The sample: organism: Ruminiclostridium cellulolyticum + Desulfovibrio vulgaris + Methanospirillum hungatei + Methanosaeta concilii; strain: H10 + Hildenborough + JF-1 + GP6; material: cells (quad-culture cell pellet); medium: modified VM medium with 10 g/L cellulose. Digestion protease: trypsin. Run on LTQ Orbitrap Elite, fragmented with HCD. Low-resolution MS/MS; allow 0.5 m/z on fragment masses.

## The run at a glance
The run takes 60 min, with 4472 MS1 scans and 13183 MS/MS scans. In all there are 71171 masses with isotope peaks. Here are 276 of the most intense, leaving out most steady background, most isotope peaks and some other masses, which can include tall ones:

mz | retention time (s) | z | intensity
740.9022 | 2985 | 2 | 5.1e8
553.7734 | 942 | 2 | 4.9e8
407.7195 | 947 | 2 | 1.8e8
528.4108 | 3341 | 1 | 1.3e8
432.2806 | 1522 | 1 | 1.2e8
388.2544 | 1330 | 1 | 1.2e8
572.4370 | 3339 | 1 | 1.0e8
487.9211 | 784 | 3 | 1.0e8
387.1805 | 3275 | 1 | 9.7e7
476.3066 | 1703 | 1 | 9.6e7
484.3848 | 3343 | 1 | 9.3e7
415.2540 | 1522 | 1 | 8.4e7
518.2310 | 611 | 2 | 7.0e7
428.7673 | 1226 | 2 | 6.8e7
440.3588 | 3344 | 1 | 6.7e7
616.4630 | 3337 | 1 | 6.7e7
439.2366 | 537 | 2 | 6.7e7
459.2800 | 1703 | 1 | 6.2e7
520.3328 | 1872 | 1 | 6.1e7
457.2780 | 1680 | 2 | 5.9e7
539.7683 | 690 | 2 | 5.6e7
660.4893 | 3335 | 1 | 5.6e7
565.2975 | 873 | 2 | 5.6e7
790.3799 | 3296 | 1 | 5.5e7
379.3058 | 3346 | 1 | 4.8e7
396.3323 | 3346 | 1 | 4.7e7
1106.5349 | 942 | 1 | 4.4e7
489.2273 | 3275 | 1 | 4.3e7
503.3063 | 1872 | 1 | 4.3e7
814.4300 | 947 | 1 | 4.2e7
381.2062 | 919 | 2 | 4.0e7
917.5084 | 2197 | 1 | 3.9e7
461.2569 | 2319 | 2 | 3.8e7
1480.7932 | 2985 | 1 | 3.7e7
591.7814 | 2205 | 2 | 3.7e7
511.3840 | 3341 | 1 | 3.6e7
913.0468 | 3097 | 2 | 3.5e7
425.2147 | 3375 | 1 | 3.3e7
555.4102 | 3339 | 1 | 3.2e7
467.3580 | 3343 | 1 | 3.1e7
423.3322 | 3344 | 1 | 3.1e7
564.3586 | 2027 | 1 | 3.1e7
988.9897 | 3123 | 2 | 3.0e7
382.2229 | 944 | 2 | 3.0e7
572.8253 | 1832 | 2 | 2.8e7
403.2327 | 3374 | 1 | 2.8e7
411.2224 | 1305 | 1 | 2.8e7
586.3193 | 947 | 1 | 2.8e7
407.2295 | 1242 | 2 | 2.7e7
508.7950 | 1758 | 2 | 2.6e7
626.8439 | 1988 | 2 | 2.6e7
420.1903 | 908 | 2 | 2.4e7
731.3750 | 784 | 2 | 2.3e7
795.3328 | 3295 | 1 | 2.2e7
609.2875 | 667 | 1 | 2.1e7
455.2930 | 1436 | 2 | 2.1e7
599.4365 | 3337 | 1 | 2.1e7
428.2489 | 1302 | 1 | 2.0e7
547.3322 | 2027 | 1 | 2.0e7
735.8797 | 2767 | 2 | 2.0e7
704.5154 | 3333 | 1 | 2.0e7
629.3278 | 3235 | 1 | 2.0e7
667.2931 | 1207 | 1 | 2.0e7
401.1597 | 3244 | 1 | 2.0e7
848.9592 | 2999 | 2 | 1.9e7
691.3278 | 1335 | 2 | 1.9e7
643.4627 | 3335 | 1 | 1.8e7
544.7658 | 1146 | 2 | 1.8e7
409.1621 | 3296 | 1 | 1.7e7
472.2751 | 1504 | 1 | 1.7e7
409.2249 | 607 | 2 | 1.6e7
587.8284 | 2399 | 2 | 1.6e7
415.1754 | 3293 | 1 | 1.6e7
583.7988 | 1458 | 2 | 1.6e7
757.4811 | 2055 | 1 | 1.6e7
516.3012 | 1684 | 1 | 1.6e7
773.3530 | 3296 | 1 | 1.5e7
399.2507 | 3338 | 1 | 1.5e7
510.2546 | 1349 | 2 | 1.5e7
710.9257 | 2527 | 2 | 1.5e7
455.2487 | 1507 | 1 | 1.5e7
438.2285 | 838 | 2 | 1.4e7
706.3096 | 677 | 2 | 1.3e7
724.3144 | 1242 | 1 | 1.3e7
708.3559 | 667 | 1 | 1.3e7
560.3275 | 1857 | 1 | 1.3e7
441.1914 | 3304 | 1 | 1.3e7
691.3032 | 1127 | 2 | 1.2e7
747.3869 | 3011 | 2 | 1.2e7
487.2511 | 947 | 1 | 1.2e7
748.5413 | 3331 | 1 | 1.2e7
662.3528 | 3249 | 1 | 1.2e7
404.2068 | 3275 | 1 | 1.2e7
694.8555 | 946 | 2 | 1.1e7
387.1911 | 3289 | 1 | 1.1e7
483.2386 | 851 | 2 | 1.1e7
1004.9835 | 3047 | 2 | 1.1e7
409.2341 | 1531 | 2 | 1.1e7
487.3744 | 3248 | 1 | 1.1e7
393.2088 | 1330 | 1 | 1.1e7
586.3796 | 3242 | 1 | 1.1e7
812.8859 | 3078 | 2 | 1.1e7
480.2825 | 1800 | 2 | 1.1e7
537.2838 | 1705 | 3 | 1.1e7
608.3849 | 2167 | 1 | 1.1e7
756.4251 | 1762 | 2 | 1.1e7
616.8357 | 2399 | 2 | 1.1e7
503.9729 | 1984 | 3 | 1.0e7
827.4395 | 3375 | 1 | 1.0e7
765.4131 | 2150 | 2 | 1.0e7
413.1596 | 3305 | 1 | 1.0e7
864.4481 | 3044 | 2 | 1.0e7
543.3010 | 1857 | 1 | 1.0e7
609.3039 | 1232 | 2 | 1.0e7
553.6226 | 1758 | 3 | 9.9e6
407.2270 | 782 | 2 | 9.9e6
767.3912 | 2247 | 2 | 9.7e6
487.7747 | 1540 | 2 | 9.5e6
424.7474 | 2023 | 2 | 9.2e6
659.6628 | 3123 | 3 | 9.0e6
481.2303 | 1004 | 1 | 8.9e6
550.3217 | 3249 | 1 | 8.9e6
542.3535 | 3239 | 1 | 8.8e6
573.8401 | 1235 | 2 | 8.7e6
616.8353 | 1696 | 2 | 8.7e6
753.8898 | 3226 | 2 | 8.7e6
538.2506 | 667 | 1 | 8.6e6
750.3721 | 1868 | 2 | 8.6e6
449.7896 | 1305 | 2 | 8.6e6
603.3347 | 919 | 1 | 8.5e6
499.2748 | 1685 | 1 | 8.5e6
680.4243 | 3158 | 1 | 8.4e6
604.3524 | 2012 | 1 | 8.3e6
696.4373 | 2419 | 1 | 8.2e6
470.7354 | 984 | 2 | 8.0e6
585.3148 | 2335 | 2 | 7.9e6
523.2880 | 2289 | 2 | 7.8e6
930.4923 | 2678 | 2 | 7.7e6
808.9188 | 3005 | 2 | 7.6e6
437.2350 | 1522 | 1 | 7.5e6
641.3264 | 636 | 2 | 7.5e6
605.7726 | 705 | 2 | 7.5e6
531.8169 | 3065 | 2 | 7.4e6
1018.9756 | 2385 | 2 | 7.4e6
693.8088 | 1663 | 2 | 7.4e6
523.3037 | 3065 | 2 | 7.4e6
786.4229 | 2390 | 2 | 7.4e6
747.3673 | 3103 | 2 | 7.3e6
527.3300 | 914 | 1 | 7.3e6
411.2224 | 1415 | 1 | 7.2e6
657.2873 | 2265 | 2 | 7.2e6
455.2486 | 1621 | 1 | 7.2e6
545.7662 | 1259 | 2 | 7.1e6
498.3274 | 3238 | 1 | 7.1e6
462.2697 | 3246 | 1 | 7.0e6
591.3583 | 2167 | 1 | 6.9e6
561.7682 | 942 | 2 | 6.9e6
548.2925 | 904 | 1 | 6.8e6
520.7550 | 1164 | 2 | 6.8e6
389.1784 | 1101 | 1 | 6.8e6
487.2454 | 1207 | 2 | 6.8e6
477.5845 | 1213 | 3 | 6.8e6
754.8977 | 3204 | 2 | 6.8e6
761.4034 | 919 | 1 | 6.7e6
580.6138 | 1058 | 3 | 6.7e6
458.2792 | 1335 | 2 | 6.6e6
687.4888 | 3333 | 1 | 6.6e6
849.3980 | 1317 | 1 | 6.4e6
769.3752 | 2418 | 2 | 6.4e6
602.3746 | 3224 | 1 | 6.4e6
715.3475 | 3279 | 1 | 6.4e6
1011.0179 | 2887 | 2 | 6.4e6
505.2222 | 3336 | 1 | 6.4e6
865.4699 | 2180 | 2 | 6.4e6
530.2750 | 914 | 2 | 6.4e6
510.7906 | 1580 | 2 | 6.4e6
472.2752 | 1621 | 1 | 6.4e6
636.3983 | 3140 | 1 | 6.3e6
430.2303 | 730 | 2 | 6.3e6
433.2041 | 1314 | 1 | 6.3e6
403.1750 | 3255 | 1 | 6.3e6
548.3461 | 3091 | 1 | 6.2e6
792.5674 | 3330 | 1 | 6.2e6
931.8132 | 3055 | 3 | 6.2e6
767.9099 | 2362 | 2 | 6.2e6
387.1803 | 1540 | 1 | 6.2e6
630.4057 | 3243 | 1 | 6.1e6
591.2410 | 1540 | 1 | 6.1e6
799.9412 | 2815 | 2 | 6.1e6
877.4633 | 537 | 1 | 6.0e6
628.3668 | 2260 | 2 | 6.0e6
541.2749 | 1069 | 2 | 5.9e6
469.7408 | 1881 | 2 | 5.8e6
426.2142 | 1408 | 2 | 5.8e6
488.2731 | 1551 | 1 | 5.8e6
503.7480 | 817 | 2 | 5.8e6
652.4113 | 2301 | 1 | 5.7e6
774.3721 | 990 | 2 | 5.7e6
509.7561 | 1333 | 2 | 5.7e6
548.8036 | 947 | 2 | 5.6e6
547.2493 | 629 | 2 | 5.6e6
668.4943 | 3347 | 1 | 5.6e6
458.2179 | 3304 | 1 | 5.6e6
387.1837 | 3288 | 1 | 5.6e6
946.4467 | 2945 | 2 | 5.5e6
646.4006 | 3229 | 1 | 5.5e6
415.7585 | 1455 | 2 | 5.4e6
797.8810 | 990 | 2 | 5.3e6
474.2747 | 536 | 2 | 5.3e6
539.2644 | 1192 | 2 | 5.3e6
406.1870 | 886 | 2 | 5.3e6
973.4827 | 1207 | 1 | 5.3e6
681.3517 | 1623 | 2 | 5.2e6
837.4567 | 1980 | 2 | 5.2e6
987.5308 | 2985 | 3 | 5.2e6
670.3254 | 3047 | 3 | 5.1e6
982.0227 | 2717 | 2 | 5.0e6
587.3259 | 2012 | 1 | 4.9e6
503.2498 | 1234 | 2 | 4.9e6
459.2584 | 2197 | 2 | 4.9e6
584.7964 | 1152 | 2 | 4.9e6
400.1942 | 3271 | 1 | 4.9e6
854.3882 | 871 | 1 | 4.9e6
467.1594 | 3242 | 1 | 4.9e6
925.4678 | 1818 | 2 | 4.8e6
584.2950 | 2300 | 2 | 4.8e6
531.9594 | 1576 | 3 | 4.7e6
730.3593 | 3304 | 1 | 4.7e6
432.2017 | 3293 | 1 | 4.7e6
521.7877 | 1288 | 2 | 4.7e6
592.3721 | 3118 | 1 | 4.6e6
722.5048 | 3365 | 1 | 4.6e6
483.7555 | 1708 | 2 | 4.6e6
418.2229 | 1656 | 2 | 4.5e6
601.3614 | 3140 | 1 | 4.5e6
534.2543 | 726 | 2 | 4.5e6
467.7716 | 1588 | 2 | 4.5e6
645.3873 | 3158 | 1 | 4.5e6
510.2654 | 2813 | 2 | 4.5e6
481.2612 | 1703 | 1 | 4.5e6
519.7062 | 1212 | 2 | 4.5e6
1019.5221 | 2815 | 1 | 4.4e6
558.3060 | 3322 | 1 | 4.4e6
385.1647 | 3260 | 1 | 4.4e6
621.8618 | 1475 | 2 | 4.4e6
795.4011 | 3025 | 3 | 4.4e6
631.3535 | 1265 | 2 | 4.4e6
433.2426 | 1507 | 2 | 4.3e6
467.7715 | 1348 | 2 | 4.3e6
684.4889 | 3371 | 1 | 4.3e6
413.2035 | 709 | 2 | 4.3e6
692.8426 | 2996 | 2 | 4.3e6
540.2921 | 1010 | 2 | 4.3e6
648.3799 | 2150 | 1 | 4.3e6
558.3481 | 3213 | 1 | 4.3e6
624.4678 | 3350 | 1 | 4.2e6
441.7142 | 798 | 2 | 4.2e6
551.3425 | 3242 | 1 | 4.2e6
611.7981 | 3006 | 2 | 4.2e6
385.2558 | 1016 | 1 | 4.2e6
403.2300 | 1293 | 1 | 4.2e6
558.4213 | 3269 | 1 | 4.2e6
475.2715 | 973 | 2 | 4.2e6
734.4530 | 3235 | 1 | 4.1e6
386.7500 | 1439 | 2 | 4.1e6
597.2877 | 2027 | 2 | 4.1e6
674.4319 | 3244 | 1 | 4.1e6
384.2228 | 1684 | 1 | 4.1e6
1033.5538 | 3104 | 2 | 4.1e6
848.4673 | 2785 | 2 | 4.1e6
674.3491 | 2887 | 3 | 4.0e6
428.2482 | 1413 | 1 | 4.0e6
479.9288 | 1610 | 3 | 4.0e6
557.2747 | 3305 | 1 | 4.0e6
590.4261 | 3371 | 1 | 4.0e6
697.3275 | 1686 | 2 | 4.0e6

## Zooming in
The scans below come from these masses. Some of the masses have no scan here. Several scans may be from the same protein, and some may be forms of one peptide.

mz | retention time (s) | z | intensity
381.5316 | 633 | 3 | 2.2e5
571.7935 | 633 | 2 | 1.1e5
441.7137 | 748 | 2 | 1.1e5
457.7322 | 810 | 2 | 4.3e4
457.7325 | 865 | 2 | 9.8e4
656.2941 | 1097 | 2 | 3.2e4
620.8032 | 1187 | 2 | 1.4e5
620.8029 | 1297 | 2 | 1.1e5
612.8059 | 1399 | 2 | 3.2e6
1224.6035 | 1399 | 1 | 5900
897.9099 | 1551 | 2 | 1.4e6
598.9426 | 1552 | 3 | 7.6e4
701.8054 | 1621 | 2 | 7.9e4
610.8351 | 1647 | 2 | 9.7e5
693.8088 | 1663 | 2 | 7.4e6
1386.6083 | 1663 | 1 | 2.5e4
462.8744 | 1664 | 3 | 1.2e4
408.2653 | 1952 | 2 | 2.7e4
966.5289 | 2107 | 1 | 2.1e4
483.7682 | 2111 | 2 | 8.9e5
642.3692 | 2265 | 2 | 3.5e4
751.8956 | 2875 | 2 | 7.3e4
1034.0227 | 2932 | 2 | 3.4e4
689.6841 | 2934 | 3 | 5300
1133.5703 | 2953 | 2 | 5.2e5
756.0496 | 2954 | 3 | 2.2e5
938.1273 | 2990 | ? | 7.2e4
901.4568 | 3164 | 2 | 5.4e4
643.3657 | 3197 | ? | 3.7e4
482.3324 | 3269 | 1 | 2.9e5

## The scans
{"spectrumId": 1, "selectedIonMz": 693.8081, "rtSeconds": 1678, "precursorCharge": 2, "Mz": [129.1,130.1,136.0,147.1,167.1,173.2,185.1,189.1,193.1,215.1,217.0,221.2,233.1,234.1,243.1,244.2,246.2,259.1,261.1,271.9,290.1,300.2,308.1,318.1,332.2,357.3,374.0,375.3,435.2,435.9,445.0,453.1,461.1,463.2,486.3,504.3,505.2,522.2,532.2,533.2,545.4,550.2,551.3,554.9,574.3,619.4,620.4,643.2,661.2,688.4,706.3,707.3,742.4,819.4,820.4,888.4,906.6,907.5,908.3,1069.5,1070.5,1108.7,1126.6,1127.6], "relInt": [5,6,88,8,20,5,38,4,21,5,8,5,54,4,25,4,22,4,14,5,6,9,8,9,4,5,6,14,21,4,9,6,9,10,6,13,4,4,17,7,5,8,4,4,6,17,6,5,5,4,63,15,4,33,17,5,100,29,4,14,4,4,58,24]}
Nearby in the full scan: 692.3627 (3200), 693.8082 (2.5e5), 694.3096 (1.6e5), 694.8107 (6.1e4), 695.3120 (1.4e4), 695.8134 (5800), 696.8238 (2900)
What it could be:
- EMGYSLSDEEVK (99%)
Source protein: 2-isopropylmalate synthase (leuA, B8I1T7)
Fragment assignments:
  129.1 y1-H2O
  130.1 y1-NH3
  136.0 Imm-Y
  147.1 y1
  233.1 a2
  243.1 b2-H2O
  246.2 y2
  261.1 b2
  290.1 a3
  300.2 b3-H2O
  318.1 b3
  357.3 y3-H2O
  375.3 y3
  453.1 a4
  463.2 b4-H2O
  486.3 y4-H2O
  504.3 y4
  505.2 y4 13C
  550.2 b5-H2O
  551.3 b5-H2O 13C
  619.4 y5
  620.4 y5 13C
  688.4 y6-H2O
  706.3 y6
  707.3 y6 13C
  819.4 y7
  820.4 y7 13C
  888.4 y8-H2O
  906.6 y8
  907.5 y8 13C
  1069.5 y9
  1070.5 y9 13C
  1108.7 y10-H2O
  1126.6 y10
  1127.6 y10 13C

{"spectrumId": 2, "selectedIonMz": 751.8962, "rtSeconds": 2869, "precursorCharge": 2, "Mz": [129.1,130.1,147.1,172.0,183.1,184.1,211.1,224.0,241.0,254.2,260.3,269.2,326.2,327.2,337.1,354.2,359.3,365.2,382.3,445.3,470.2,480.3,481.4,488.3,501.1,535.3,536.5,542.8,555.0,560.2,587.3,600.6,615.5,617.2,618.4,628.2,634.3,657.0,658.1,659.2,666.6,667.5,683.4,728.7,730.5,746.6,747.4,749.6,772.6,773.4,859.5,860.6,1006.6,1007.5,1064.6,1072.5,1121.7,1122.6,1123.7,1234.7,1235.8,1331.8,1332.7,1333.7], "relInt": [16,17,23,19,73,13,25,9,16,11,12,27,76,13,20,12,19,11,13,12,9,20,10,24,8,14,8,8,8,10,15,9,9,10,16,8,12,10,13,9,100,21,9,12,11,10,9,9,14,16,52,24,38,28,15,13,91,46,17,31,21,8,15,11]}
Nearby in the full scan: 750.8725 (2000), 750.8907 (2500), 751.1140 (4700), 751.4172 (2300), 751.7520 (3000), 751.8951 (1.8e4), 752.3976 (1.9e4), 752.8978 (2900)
What it could be:
- GNPLDFSNAVEVIK (99%)
Source protein: Indolepyruvate oxidoreductase subunit IorA (Ccel_1389, B8I1E5)
Fragment assignments:
  129.1 y1-H2O
  130.1 y1-NH3
  147.1 y1
  172.0 b2
  260.3 y2
  269.2 b3
  354.2 a4
  359.3 y3
  365.2 b4-NH3
  382.3 b4
  488.3 y4
  587.3 y5
  666.6 y12^2+
  772.6 y7
  859.5 y8
  860.6 y8 13C
  1006.6 y9
  1007.5 y9 13C
  1121.7 y10
  1122.6 y10 13C
  1234.7 y11
  1235.8 y11 13C
  1331.8 y12

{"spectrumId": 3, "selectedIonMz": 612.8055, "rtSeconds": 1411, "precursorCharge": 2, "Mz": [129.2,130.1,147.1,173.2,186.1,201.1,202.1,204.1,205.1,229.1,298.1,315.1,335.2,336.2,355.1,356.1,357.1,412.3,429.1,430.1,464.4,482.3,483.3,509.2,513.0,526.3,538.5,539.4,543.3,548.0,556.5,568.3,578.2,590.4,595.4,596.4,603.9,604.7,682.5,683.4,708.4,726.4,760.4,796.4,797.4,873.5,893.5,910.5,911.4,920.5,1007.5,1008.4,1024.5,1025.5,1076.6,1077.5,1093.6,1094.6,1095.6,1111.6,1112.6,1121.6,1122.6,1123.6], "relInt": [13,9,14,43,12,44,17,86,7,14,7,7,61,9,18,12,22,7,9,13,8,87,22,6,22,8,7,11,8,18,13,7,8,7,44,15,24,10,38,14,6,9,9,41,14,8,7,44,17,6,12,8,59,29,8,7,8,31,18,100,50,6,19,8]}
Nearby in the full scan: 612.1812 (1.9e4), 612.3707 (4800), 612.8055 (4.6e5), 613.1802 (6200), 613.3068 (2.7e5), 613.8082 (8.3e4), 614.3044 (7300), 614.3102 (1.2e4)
What it could be:
- ISNNNSIFMGK (99%)
Source protein: 2-isopropylmalate synthase (leuA, B8I1T7)
Fragment assignments:
  129.2 y1-H2O
  147.1 y1
  173.2 a2
  186.1 y2-H2O
  201.1 b2
  204.1 y2
  298.1 b3-NH3
  315.1 b3
  335.2 y3
  412.3 b4-NH3
  464.4 y4-H2O
  482.3 y4
  483.3 y4 13C
  513.0 y9^2+
  526.3 b5-NH3
  543.3 b5
  556.5 y10^2+
  595.4 y5
  596.4 y5 13C
  603.9 precursor-H2O^2+
  682.5 y6
  683.4 y6 13C
  726.4 b7-NH3
  796.4 y7
  797.4 y7 13C
  873.5 b8-NH3
  893.5 y8-NH3
  910.5 y8
  911.4 y8 13C
  1007.5 y9-NH3
  1008.4 y9-NH3 13C
  1024.5 y9
  1025.5 y9 13C
  1094.6 y10-NH3
  1095.6 y10-NH3 13C
  1111.6 y10
  1112.6 y10 13C

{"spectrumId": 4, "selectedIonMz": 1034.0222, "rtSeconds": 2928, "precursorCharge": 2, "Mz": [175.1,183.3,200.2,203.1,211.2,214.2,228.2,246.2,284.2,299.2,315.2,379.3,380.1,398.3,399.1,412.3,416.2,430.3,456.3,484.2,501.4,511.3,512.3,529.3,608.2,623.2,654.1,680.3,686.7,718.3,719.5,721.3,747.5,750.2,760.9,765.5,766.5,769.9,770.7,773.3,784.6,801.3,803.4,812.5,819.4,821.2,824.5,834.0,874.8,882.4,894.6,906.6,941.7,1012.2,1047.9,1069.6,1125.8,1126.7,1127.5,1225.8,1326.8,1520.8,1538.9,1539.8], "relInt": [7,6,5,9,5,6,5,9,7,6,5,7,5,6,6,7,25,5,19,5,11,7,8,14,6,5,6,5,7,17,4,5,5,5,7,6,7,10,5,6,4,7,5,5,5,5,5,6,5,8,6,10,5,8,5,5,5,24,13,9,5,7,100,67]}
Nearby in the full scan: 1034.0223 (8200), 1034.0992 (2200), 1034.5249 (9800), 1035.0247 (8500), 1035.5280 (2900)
What it could be:
- TTVNIPDTVGYSTPLEFGR (99%)
Source protein: 2-isopropylmalate synthase (leuA, B8I1T7)
Fragment assignments:
  203.1 b2
  214.2 y2-H2O
  284.2 b3-H2O
  379.3 y3
  398.3 b4-H2O
  399.1 b4-NH3
  416.2 b4
  501.4 a5
  511.3 b5-H2O
  512.3 b5-NH3
  529.3 b5
  718.3 y6
  719.5 y6 13C
  769.9 y14^2+
  819.4 y7
  824.5 b8-H2O
  906.6 y8
  941.7 b9
  1069.6 y9
  1126.7 y10
  1127.5 y10 13C
  1225.8 y11
  1326.8 y12
  1520.8 y14-H2O
  1538.9 y14
  1539.8 y14 13C

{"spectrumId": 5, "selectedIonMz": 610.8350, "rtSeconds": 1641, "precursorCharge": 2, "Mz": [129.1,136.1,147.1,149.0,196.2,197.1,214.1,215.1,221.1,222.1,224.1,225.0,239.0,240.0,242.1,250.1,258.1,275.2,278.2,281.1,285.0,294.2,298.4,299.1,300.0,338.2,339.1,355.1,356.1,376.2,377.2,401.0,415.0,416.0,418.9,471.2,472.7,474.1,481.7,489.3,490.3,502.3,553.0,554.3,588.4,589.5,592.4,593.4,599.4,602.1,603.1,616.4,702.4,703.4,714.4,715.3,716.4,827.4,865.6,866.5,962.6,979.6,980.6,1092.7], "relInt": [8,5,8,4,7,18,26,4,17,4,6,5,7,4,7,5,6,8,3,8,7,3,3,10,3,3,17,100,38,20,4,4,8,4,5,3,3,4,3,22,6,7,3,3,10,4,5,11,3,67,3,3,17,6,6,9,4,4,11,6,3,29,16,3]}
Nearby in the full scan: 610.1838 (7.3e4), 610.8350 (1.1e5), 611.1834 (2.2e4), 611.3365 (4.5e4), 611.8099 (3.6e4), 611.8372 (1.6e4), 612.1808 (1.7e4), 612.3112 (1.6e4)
What it could be:
- QINYNVLTQK (99%)
Source protein: Uncharacterized protein (Ccel_0636, B8I793)
Fragment assignments:
  129.1 y1-H2O
  136.1 Imm-Y
  147.1 y1
  214.1 a2
  224.1 b2-H2O
  242.1 b2
  258.1 y2-NH3
  275.2 y2
  338.2 b3-H2O
  339.1 b3-NH3
  376.2 y3
  377.2 y3 13C
  471.2 y4-H2O
  489.3 y4
  502.3 b4-NH3
  588.4 y5
  589.5 y5 13C
  602.1 precursor-H2O^2+
  616.4 b5-NH3
  702.4 y6
  703.4 y6 13C
  714.4 b6-H2O
  715.3 b6-NH3
  716.4 b6-NH3 13C
  827.4 b7-H2O
  865.6 y7
  866.5 y7 13C
  962.6 y8-NH3
  979.6 y8
  980.6 y8 13C
  1092.7 y9

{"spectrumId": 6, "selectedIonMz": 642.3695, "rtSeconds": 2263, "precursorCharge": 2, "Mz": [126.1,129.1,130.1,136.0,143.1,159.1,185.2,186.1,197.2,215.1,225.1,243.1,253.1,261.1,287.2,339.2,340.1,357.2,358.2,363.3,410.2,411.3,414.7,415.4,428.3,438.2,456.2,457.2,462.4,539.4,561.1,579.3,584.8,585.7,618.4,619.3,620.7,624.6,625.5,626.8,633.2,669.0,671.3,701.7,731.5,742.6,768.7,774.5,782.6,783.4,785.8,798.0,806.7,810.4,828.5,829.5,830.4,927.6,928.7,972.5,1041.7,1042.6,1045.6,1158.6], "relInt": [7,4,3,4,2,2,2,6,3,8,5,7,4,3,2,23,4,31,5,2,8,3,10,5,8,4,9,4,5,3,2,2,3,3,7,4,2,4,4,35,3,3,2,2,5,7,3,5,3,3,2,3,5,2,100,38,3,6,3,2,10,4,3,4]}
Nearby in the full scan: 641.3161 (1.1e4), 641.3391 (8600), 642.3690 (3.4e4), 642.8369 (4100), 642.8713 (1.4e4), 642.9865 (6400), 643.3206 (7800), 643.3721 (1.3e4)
What it could be:
- ELNVPLGVVTSR (99%)
Source protein: HAD-superfamily hydrolase, subfamily IA, variant 1 (Ccel_2481, B8I644)
Fragment assignments:
  215.1 a2
  225.1 b2-H2O
  243.1 b2
  339.2 b3-H2O
  357.2 b3
  358.2 b3 13C
  363.3 y3
  414.7 y8^2+
  428.3 a4
  438.2 b4-H2O
  456.2 b4
  457.2 b4 13C
  462.4 y4
  618.4 y6
  619.3 y6 13C
  731.5 y7
  810.4 y8-H2O
  828.5 y8
  829.5 y8 13C
  927.6 y9
  928.7 y9 13C
  1041.7 y10
  1042.6 y10 13C

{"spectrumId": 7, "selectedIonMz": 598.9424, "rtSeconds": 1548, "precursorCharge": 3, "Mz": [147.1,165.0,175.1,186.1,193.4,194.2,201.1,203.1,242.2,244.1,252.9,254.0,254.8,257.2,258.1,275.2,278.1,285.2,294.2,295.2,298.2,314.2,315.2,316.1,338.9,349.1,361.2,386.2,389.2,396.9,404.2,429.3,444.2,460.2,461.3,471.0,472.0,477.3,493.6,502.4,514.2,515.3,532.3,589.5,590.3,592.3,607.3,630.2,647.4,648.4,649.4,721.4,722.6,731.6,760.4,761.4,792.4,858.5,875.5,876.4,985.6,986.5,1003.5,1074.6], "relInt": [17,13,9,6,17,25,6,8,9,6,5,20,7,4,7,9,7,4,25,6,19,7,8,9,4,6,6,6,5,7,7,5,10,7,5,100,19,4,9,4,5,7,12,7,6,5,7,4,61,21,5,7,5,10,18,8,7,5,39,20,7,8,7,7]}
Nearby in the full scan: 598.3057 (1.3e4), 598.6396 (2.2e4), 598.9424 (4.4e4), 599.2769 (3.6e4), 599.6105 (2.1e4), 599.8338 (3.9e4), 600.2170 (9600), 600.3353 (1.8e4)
What it could be:
- DSIQYNAQDLDQEQK (99%)
Source protein: Carboxypeptidase regulatory-like domain-containing protein (Ccel_0637, B8I794)
Fragment assignments:
  147.1 y1
  175.1 a2
  203.1 b2
  257.2 y2-H2O
  275.2 y2
  298.2 b3-H2O
  316.1 b3
  396.9 b7^2+
  404.2 y3
  444.2 b4
  502.4 y8^2+
  515.3 y4-NH3
  532.3 y4
  607.3 b5
  630.2 y5-NH3
  647.4 y5
  648.4 y5 13C
  721.4 b6
  760.4 y6
  761.4 y6 13C
  792.4 b7
  875.5 y7
  876.4 y7 13C
  1003.5 y8
  1074.6 y9

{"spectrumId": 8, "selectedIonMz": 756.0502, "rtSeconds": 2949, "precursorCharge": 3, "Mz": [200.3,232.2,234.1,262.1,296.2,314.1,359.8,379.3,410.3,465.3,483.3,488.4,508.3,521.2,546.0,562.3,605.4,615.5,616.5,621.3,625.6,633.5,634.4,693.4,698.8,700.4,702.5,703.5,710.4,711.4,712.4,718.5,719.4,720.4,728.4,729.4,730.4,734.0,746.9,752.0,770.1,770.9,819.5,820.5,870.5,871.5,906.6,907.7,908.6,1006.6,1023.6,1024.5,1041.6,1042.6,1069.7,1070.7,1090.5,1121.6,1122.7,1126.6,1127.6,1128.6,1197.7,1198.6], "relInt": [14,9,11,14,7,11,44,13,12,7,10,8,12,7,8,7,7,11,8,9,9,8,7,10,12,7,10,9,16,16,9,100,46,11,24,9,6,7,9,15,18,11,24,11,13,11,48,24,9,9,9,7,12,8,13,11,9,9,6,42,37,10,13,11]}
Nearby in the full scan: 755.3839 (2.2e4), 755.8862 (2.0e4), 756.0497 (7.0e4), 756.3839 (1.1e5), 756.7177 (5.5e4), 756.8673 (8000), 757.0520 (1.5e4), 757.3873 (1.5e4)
Relative to scan 4, this peptide measures about 199.10 Da heavier. The peaks in common include that scan's y3, y6, y7, y8, y10 and y14^2+. Moved by the same mass: scan 4's b4 to 615.5 (b7 here), b5 to 728.4 (b8 here).
What it could be:
- AGATTVNIPDTVGYSTPLEFGR (99%)
Source protein: 2-isopropylmalate synthase (leuA, B8I1T7)
Fragment assignments:
  200.3 b3
  232.2 y2
  359.8 y6^2+
  379.3 y3
  410.3 y7^2+
  483.3 b6-H2O
  508.3 y4
  521.2 b11^2+
  615.5 b7
  621.3 y5
  710.4 b8-H2O
  711.4 b8-NH3
  712.4 b8-NH3 13C
  718.5 y6
  719.4 y6 13C
  728.4 b8
  729.4 b8 13C
  770.1 y14^2+
  819.5 y7
  820.5 y7 13C
  906.6 y8
  907.7 y8 13C
  1023.6 b11-H2O
  1041.6 b11
  1042.6 b11 13C
  1069.7 y9 or y20^2+
  1126.6 y10
  1127.6 y10 13C
  1197.7 b13
  1198.6 b13 13C

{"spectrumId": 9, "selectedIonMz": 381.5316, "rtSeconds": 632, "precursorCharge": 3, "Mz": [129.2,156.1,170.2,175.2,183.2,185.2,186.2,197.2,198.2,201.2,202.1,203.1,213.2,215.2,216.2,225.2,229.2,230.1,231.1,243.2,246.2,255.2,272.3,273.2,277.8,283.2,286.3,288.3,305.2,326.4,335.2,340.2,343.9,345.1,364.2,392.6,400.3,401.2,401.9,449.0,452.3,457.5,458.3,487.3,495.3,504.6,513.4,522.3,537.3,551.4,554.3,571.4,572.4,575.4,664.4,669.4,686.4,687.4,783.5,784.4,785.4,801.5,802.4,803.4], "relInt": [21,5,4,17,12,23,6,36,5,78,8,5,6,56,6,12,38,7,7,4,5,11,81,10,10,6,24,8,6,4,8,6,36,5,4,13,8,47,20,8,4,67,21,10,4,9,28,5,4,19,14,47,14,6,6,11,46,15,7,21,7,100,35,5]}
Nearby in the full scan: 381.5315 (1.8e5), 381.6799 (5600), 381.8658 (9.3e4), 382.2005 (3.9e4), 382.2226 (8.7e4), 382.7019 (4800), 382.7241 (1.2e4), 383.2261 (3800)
What it could be:
- VEIDDNGKPR (99%)
Source protein: Penicillin-binding protein 2 (Ccel_2560, B8I6C3)
Fragment assignments:
  175.2 y1
  201.2 a2
  229.2 b2
  255.2 y2-NH3
  272.3 y2
  286.3 y5^2+
  343.9 y6^2+ or b6^2+
  400.3 y3
  401.2 y7^2+
  457.5 y4
  458.3 y4 13C
  513.4 y9-H2O^2+
  522.3 y9^2+
  554.3 b5-H2O or y5-NH3
  571.4 y5
  669.4 y6-NH3 or b6-NH3
  686.4 b6 or y6
  783.5 y7-H2O
  784.4 y7-NH3
  785.4 y7-NH3 13C
  801.5 y7
  802.4 y7 13C

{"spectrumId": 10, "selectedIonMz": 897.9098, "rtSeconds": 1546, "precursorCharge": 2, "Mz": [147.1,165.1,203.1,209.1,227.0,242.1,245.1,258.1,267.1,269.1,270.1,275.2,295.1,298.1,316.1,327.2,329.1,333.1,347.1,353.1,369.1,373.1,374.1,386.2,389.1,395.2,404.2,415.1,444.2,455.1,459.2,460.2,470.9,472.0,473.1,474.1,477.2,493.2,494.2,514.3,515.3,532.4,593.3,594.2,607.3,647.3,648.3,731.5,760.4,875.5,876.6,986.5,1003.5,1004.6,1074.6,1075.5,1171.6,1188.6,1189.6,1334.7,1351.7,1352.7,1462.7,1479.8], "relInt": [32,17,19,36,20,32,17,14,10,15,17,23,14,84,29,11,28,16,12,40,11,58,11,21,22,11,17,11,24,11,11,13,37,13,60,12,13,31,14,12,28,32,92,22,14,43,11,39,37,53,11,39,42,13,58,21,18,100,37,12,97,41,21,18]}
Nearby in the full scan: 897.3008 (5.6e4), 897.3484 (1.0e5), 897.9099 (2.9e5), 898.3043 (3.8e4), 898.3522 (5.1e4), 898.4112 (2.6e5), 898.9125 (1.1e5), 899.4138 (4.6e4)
The same neutral mass as scan 7, in a different charge state and at about the same time. Shared peaks include scan 7's y2, y3, y4, y5, y6, y7, y8 and y9.
What it could be:
- DSIQYNAQDLDQEQK (99%)
Source protein: Carboxypeptidase regulatory-like domain-containing protein (Ccel_0637, B8I794)
Fragment assignments:
  147.1 y1
  203.1 b2
  258.1 y2-NH3
  275.2 y2
  298.1 b3-H2O
  316.1 b3
  386.2 y3-H2O
  404.2 y3
  444.2 b4
  514.3 y4-H2O
  515.3 y4-NH3
  532.4 y4
  607.3 b5
  647.3 y5
  648.3 y5 13C
  760.4 y6
  875.5 y7
  876.6 y7 13C
  986.5 y8-NH3
  1003.5 y8
  1004.6 y8 13C
  1074.6 y9
  1075.5 y9 13C
  1171.6 y10-NH3
  1188.6 y10
  1189.6 y10 13C
  1334.7 y11-NH3
  1351.7 y11
  1352.7 y11 13C
  1462.7 y12-NH3
  1479.8 y12

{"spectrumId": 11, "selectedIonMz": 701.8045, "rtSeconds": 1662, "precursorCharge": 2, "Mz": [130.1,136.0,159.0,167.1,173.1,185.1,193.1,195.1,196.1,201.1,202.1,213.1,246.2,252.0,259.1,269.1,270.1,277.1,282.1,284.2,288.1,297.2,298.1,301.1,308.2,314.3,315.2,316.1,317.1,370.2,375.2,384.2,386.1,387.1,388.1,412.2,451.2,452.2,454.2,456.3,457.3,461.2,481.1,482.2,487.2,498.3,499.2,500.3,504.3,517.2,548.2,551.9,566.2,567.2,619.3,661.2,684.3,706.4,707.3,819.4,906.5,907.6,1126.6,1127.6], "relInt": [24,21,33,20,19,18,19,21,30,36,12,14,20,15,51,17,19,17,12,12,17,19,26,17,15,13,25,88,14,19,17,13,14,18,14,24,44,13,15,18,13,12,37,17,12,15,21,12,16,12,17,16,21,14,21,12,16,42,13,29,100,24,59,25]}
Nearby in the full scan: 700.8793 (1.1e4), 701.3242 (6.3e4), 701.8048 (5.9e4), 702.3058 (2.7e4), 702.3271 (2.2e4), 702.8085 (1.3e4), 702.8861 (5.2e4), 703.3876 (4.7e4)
Compared with scan 1, this peptide measures about 15.99 Da heavier. The peaks in common include that scan's y2, y3, y4, y5, y6, y7, y8 and y10. Moved by the same mass: scan 1's b2 to 277.1.
What it could be:
- EM[Oxidation]GYSLSDEEVK (99%)
Source protein: 2-isopropylmalate synthase (leuA, B8I1T7)
Fragment assignments:
  130.1 y1-NH3
  136.0 Imm-Y
  246.2 y2
  259.1 b2-H2O
  277.1 b2
  316.1 b3-H2O
  375.2 y3
  487.2 y4-NH3
  504.3 y4
  566.2 b5-H2O
  619.3 y5
  706.4 y6
  707.3 y6 13C
  819.4 y7
  906.5 y8
  907.6 y8 13C
  1126.6 y10
  1127.6 y10 13C

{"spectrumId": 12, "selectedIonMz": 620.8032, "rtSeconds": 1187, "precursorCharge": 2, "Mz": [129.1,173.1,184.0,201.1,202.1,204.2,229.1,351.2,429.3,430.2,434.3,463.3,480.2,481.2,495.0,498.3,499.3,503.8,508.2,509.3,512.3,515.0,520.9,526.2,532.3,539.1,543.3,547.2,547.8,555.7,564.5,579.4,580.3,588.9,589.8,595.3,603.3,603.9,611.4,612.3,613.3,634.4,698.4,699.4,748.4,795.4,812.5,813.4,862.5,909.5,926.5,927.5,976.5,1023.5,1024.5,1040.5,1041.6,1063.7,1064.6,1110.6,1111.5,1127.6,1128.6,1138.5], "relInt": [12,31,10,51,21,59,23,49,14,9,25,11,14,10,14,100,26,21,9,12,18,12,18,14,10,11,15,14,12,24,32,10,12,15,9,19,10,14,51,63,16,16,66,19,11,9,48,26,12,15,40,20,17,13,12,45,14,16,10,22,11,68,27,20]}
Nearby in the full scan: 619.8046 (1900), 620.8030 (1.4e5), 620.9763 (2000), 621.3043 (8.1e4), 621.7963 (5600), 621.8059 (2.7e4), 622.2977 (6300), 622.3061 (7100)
Compared with scan 3, the neutral mass is about 16.00 Da heavier. Recurring here: that scan's b2, b5 and y2. Shifted by that mass: that scan's y3 to 351.2, y4 to 498.3, y5 to 611.4, y6 to 698.4, y7 to 812.5.
What it could be:
- ISNNNSIFM[Oxidation]GK (99%)
Source protein: 2-isopropylmalate synthase (leuA, B8I1T7)
Fragment assignments:
  129.1 y1-H2O
  173.1 a2
  201.1 b2
  204.2 y2
  351.2 y3
  429.3 b4
  480.2 y4-H2O
  498.3 y4
  499.3 y4 13C
  520.9 y9^2+
  526.2 b5-NH3
  543.3 b5
  564.5 y10^2+
  611.4 y5
  698.4 y6
  699.4 y6 13C
  812.5 y7
  813.4 y7 13C
  862.5 a8
  909.5 y8-NH3
  926.5 y8
  927.5 y8 13C
  1023.5 y9-NH3
  1040.5 y9
  1041.6 y9 13C
  1127.6 y10
  1128.6 y10 13C

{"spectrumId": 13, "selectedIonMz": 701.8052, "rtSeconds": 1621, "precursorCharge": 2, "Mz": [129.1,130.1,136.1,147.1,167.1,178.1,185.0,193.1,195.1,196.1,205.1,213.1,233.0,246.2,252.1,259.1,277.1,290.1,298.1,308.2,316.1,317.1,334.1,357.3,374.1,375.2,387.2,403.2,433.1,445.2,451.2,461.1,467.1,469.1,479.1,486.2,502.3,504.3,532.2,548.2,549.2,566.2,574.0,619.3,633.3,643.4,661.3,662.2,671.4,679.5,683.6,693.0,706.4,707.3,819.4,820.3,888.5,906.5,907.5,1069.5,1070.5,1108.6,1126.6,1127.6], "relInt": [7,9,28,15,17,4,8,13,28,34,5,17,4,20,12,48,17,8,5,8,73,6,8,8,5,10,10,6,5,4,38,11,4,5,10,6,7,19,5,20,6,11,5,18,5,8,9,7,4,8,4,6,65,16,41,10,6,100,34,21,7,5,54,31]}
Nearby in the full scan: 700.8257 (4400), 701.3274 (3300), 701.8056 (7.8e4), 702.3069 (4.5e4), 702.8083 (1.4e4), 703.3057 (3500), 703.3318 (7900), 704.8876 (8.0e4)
The same precursor as scan 11. The peaks in common include scan 11's y2, y3, y4, y5, y6, y7, y8 and y10.
What it could be:
- EM[Oxidation]GYSLSDEEVK (99%)
Source protein: 2-isopropylmalate synthase (leuA, B8I1T7)
Fragment assignments:
  129.1 y1-H2O
  130.1 y1-NH3
  136.1 Imm-Y
  147.1 y1
  246.2 y2
  259.1 b2-H2O
  277.1 b2
  316.1 b3-H2O
  334.1 b3
  357.3 y3-H2O
  375.2 y3
  469.1 a4
  479.1 b4-H2O
  486.2 y4-H2O
  504.3 y4
  566.2 b5-H2O
  619.3 y5
  693.0 precursor-H2O^2+
  706.4 y6
  707.3 y6 13C
  819.4 y7
  820.3 y7 13C
  888.5 y8-H2O
  906.5 y8
  907.5 y8 13C
  1069.5 y9
  1070.5 y9 13C
  1108.6 y10-H2O
  1126.6 y10
  1127.6 y10 13C

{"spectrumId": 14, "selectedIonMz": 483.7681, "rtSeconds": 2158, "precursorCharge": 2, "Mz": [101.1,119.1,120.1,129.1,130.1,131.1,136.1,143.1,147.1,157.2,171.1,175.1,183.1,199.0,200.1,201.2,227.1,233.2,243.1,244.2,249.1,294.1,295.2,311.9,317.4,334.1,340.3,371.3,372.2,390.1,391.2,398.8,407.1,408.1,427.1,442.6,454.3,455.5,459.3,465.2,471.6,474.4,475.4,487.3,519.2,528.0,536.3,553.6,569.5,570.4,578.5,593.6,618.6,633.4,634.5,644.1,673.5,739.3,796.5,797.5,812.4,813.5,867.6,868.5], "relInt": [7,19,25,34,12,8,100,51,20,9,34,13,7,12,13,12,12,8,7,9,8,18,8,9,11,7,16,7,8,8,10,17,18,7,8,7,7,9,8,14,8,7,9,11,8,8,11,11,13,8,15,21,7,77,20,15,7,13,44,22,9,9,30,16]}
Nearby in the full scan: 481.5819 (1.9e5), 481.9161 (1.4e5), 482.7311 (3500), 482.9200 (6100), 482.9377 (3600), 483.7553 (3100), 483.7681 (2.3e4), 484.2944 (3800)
What it could be:
- VAYPELFK (99%)
Source protein: Periplasmic binding protein (Ccel_3204, B8I0G8)
Fragment assignments:
  120.1 Imm-F
  129.1 y1-H2O
  136.1 Imm-Y
  143.1 a2
  147.1 y1
  171.1 b2
  294.1 y2
  317.4 y5^2+
  334.1 b3
  398.8 y6^2+
  407.1 y3
  536.3 y4
  633.4 y5
  634.5 y5 13C
  673.5 b6
  796.5 y6
  797.5 y6 13C
  867.6 y7
  868.5 y7 13C

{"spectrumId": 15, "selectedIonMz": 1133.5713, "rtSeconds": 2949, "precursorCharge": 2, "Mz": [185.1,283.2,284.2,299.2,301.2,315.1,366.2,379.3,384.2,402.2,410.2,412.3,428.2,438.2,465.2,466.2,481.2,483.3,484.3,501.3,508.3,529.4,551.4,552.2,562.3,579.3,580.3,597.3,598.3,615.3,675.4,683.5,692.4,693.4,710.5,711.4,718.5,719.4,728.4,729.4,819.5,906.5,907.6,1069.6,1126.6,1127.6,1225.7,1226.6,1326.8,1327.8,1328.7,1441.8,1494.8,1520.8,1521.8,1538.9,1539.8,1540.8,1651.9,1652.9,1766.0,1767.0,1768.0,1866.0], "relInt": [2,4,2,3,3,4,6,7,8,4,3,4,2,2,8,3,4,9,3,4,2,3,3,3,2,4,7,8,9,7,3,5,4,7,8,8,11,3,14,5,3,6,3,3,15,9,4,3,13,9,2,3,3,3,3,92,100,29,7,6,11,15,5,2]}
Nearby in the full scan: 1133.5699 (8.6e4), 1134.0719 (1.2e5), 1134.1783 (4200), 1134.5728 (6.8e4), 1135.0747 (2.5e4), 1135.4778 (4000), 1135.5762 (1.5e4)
The same neutral mass as scan 8, at another charge and at about the same time. The peaks in common include that scan's b7, b8, y3, y4, y6, y7, y8 and y10.
What it could be:
- AGATTVNIPDTVGYSTPLEFGR (99%)
Source protein: 2-isopropylmalate synthase (leuA, B8I1T7)
Fragment assignments:
  283.2 b4-H2O
  301.2 b4
  379.3 y3
  384.2 b5-H2O
  402.2 b5
  483.3 b6-H2O
  501.3 b6
  508.3 y4
  597.3 b7-H2O
  598.3 b7-NH3
  615.3 b7
  710.5 b8-H2O
  711.4 b8-NH3
  718.5 y6
  719.4 y6 13C
  728.4 b8
  729.4 b8 13C
  819.5 y7
  906.5 y8
  907.6 y8 13C
  1069.6 y9
  1126.6 y10
  1127.6 y10 13C
  1225.7 y11
  1226.6 y11 13C
  1326.8 y12
  1327.8 y12 13C
  1441.8 y13
  1538.9 y14
  1539.8 y14 13C
  1651.9 y15
  1652.9 y15 13C
  1766.0 y16

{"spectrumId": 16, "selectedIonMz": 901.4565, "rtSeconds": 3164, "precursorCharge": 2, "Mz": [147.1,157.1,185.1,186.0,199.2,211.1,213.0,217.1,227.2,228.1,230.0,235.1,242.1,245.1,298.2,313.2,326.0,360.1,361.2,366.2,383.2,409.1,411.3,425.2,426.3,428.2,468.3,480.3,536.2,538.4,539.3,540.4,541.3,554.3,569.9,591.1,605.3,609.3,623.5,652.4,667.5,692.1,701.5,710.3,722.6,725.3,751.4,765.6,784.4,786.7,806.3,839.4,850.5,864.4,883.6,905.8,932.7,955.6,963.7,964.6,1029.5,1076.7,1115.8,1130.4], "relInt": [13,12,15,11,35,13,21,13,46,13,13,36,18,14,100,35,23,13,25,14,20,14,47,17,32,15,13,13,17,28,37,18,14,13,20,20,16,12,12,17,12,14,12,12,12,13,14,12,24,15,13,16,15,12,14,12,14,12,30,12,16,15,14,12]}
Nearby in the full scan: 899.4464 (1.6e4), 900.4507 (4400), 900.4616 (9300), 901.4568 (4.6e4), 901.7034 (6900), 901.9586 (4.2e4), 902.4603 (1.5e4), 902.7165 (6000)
What it could be:
- IIALQPDLVLMDNMTD (99%)
Source protein: Periplasmic binding protein (Ccel_3204, B8I0G8)
Fragment assignments:
  199.2 a2
  217.1 y2-H2O
  227.2 b2
  235.1 y2
  298.2 b3
  366.2 y3
  411.3 b4
  539.3 b5
  540.4 b5 13C
  751.4 b7
  839.4 y7
  864.4 b8
  963.7 b9
  964.6 b9 13C
  1076.7 b10

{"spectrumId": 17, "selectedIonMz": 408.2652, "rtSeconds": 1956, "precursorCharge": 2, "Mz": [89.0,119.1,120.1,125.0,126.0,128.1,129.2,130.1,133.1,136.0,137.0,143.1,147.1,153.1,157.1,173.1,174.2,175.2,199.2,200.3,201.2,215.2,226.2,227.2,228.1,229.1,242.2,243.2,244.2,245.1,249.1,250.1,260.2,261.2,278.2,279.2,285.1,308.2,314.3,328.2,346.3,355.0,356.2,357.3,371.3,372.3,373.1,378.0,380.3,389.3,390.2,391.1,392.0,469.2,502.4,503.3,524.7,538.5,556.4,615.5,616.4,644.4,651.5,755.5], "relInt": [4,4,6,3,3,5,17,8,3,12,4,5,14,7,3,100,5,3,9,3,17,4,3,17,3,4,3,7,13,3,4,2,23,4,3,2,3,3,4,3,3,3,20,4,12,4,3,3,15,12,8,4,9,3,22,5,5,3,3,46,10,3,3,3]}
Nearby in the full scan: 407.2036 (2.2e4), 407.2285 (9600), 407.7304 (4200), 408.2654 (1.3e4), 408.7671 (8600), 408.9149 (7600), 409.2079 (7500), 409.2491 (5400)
What it could be:
- SIILELK (99%)
Source protein: RNA-binding protein KhpA (khpA, B8I7T3)
Fragment assignments:
  129.2 y1-H2O
  147.1 y1
  173.1 a2
  201.2 b2
  242.2 y2-H2O
  260.2 y2
  314.3 b3
  371.3 y3-H2O
  389.3 y3
  502.4 y4
  503.3 y4 13C
  556.4 b5
  615.5 y5
  616.4 y5 13C
  651.5 b6-H2O

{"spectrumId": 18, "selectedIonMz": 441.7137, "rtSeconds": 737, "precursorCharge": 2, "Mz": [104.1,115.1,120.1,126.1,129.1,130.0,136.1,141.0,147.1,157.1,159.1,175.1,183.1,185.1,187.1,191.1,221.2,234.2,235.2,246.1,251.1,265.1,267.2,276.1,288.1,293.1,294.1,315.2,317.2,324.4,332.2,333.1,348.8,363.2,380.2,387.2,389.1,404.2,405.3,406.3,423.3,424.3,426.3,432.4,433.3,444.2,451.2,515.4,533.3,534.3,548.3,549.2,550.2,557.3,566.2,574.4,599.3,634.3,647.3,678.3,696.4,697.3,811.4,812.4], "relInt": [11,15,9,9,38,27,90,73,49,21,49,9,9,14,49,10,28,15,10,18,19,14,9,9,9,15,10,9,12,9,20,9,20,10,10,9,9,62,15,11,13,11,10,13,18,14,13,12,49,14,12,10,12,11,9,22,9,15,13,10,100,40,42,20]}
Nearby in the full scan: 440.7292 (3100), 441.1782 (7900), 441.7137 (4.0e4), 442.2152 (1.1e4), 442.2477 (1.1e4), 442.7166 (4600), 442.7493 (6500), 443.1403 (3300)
What it could be:
- ADYESAVK (99%)
Source protein: cellulase (Ccel_0379, B8I5U7)
Fragment assignments:
  129.1 y1-H2O
  136.1 Imm-Y
  147.1 y1
  159.1 a2
  187.1 b2
  246.1 y2
  267.2 y5^2+
  317.2 y3
  332.2 b3-H2O
  348.8 y6^2+
  404.2 y4
  405.3 y4 13C
  533.3 y5
  534.3 y5 13C
  548.3 b5-H2O
  566.2 b5
  696.4 y6
  697.3 y6 13C
  811.4 y7
  812.4 y7 13C

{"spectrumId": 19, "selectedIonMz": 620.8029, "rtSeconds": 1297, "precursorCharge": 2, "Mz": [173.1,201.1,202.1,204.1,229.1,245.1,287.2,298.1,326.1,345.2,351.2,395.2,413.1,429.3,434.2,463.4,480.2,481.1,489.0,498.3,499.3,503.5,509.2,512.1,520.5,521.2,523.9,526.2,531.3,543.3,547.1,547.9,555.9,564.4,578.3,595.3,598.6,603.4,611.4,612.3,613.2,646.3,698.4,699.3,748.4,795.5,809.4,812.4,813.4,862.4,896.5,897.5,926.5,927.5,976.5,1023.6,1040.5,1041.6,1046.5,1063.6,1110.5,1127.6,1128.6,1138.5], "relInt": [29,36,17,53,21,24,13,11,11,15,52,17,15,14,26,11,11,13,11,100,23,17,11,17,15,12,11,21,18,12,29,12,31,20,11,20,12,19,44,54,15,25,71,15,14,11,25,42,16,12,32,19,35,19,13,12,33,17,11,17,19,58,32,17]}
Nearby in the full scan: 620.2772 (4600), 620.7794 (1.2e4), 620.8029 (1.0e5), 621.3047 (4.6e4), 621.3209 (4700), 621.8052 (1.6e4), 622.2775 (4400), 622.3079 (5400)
Same precursor as scan 12, but 2 min later. The peaks in common include scan 12's y4, y5, y6, y7, y8, y9, y10 and y10^2+.
What it could be:
- ISNNNSIFM[Oxidation]GK (99%)
Source protein: 2-isopropylmalate synthase (leuA, B8I1T7)
Fragment assignments:
  173.1 a2
  201.1 b2
  204.1 y2
  287.2 a3
  298.1 b3-NH3
  351.2 y3
  429.3 b4
  480.2 y4-H2O
  498.3 y4
  499.3 y4 13C
  543.3 b5
  564.4 y10^2+
  611.4 y5
  698.4 y6
  699.3 y6 13C
  812.4 y7
  813.4 y7 13C
  862.4 a8
  926.5 y8
  927.5 y8 13C
  1040.5 y9
  1041.6 y9 13C
  1110.5 y10-NH3
  1127.6 y10
  1128.6 y10 13C

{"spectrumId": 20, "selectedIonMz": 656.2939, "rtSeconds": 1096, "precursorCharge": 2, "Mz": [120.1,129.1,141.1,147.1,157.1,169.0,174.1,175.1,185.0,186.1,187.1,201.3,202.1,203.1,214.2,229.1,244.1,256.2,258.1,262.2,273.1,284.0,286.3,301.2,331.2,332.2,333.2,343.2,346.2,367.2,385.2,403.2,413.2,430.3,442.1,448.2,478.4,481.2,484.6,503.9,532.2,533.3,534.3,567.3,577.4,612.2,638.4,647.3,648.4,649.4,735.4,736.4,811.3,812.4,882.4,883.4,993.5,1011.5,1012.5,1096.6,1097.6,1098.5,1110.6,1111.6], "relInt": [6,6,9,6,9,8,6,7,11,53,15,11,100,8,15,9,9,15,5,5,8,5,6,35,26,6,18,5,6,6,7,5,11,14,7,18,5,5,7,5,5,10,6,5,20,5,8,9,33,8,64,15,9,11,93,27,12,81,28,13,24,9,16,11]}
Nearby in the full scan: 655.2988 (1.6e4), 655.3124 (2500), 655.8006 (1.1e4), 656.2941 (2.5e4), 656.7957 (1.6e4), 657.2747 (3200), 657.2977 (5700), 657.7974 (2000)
What it could be:
- SNVEFSAEDASR (99%)
Source protein: 2-isopropylmalate synthase (leuA, B8I1T7)
Fragment assignments:
  120.1 Imm-F
  174.1 a2
  175.1 y1
  185.0 b2-NH3
  202.1 b2
  244.1 y2-H2O
  262.2 y2
  273.1 a3
  284.0 b3-NH3
  301.2 b3
  333.2 y3
  413.2 b4-NH3
  430.3 b4
  448.2 y4
  577.4 y5 or b5
  648.4 y6
  649.4 y6 13C
  735.4 y7
  736.4 y7 13C
  882.4 y8
  883.4 y8 13C
  993.5 y9-H2O
  1011.5 y9
  1012.5 y9 13C
  1110.6 y10
  1111.6 y10 13C

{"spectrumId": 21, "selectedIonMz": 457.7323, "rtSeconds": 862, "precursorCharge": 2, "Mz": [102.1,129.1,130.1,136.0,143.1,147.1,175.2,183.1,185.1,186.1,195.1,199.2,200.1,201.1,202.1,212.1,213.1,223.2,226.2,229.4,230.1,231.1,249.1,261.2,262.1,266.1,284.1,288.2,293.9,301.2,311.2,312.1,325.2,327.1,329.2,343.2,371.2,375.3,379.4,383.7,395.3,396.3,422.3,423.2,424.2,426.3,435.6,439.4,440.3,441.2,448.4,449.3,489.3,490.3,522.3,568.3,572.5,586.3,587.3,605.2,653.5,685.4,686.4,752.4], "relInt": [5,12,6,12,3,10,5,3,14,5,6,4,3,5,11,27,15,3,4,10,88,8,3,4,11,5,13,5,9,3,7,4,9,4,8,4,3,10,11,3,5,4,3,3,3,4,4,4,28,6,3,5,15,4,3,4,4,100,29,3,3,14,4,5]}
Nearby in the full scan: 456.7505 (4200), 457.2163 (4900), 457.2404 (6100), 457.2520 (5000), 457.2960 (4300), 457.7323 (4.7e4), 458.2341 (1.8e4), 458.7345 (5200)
What it could be:
- N[Deamidated]NVPNIDK (60%)
- NN[Deamidated]VPNIDK (35%)
Localization is not certain.
Source protein: 2-isopropylmalate synthase (leuA, B8I1T7)
Fragment assignments for the leading candidate:
  129.1 y1-H2O
  147.1 y1
  202.1 a2
  212.1 b2-H2O
  230.1 b2
  262.1 y2
  293.9 y5^2+
  301.2 a3
  311.2 b3-H2O
  329.2 b3
  375.3 y3
  426.3 b4
  489.3 y4
  490.3 y4 13C
  522.3 b5-H2O
  568.3 y5-H2O
  586.3 y5
  587.3 y5 13C
  653.5 b6
  685.4 y6
  686.4 y6 13C

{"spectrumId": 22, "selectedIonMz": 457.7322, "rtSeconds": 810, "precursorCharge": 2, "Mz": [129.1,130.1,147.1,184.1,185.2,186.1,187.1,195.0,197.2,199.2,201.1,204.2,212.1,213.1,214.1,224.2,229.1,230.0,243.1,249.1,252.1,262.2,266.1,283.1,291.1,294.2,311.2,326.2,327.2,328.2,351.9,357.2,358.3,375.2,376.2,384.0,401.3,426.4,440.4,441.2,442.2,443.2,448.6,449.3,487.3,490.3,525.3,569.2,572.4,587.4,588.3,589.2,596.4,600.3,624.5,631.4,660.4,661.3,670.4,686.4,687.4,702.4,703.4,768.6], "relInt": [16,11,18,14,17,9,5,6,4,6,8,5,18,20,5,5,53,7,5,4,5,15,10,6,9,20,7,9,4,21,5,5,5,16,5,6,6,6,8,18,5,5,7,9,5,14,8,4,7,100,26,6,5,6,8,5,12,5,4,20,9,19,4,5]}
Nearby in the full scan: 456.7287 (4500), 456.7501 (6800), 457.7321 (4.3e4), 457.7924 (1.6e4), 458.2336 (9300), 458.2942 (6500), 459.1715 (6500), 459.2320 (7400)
What it could be:
- NNVPN[Deamidated]IDK (98%)
Source protein: 2-isopropylmalate synthase (leuA, B8I1T7)
Fragment assignments:
  129.1 y1-H2O
  147.1 y1
  201.1 a2
  212.1 b2-NH3
  229.1 b2
  262.2 y2
  294.2 y5^2+
  311.2 b3-NH3
  328.2 b3
  357.2 y3-H2O
  375.2 y3
  376.2 y3 13C
  490.3 y4
  569.2 y5-H2O
  587.4 y5
  588.3 y5 13C
  686.4 y6
  687.4 y6 13C

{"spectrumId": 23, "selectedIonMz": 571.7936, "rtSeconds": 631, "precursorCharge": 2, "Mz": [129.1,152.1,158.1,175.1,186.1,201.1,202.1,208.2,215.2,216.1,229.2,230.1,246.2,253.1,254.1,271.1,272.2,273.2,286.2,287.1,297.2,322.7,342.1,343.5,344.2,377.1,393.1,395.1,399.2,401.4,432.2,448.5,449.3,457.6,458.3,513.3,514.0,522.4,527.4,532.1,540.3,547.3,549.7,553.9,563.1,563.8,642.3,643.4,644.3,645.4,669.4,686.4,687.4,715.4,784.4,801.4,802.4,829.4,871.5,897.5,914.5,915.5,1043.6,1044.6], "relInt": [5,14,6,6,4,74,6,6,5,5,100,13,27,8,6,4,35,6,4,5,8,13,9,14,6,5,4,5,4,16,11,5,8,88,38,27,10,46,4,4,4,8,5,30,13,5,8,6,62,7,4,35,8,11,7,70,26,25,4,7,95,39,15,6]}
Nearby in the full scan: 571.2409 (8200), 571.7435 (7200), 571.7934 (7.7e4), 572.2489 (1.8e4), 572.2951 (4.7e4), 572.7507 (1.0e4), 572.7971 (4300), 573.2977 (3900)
The same neutral mass as scan 9, at another charge and at about the same time. Recurring here: scan 9's b2, y1, y2, y7, y7^2+ and y9^2+.
What it could be:
- VEIDDNGKPR (99%)
Source protein: Penicillin-binding protein 2 (Ccel_2560, B8I6C3)
Fragment assignments:
  158.1 y1-NH3
  175.1 y1
  201.1 a2
  229.2 b2
  272.2 y2
  342.1 b3
  401.4 y7^2+
  457.6 y8^2+
  513.3 y9-H2O^2+
  522.4 y9^2+
  563.1 precursor-H2O^2+
  686.4 y6
  687.4 y6 13C
  715.4 a7
  784.4 y7-NH3
  801.4 y7
  802.4 y7 13C
  871.5 b8
  897.5 y8-NH3
  914.5 y8
  915.5 y8 13C
  1043.6 y9
  1044.6 y9 13C

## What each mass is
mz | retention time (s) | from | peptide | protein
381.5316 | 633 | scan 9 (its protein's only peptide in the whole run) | VEIDDNGKPR | Penicillin-binding protein 2 (B8I6C3) (rests on one peptide)
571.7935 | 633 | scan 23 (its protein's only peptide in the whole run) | VEIDDNGKPR | Penicillin-binding protein 2 (B8I6C3) (rests on one peptide)
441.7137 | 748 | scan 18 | ADYESAVK | cellulase (B8I5U7)
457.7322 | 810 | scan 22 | NNVPN[Deamidated]IDK | leuA
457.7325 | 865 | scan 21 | N[Deamidated]NVPNIDK (site uncertain) | leuA
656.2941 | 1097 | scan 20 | SNVEFSAEDASR | leuA
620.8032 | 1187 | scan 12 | ISNNNSIFM[Oxidation]GK | leuA
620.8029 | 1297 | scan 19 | ISNNNSIFM[Oxidation]GK | leuA
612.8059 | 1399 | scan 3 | ISNNNSIFMGK | leuA
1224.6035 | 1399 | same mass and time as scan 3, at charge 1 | ISNNNSIFMGK | leuA
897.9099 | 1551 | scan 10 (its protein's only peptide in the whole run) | DSIQYNAQDLDQEQK | Carboxypeptidase regulatory-like domain-containing protein (B8I794) (rests on one peptide)
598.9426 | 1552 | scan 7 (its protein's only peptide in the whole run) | DSIQYNAQDLDQEQK | Carboxypeptidase regulatory-like domain-containing protein (B8I794) (rests on one peptide)
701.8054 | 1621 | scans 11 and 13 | EM[Oxidation]GYSLSDEEVK | leuA
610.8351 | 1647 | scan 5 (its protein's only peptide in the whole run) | QINYNVLTQK | Uncharacterized protein (B8I793) (rests on one peptide)
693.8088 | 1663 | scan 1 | EMGYSLSDEEVK | leuA
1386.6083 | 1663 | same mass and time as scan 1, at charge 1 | EMGYSLSDEEVK | leuA
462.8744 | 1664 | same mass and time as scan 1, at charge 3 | EMGYSLSDEEVK | leuA
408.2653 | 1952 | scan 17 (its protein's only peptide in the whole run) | SIILELK | khpA (rests on one peptide)
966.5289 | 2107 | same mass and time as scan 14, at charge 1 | VAYPELFK | Periplasmic binding protein (B8I0G8)
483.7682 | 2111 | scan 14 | VAYPELFK | Periplasmic binding protein (B8I0G8)
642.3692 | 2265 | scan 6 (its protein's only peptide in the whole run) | ELNVPLGVVTSR | HAD-superfamily hydrolase, subfamily IA, variant 1 (B8I644) (rests on one peptide)
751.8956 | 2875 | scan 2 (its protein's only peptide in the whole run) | GNPLDFSNAVEVIK | Indolepyruvate oxidoreductase subunit IorA (B8I1E5) (rests on one peptide)
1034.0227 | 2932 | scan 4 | TTVNIPDTVGYSTPLEFGR | leuA
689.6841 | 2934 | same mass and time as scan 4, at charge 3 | TTVNIPDTVGYSTPLEFGR | leuA
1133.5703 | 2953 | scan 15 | AGATTVNIPDTVGYSTPLEFGR | leuA
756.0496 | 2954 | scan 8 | AGATTVNIPDTVGYSTPLEFGR | leuA
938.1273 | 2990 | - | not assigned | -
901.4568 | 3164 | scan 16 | IIALQPDLVLMDNMTD | Periplasmic binding protein (B8I0G8)
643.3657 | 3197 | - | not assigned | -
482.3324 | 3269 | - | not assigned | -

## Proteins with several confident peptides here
- Scans 1, 3, 4, 8, 11, 12, 13, 15, 19, 20, 21 and 22: 6 peptides of 2-isopropylmalate synthase (leuA, B8I1T7). These scans cover residues 134-145, 161-182, 189-196, 343-354 and 466-476 of its 508 residues.
- Scans 14 and 16: 2 peptides of Periplasmic binding protein (Ccel_3204, B8I0G8). These scans cover residues 124-139 and 326-333 of its 333 residues.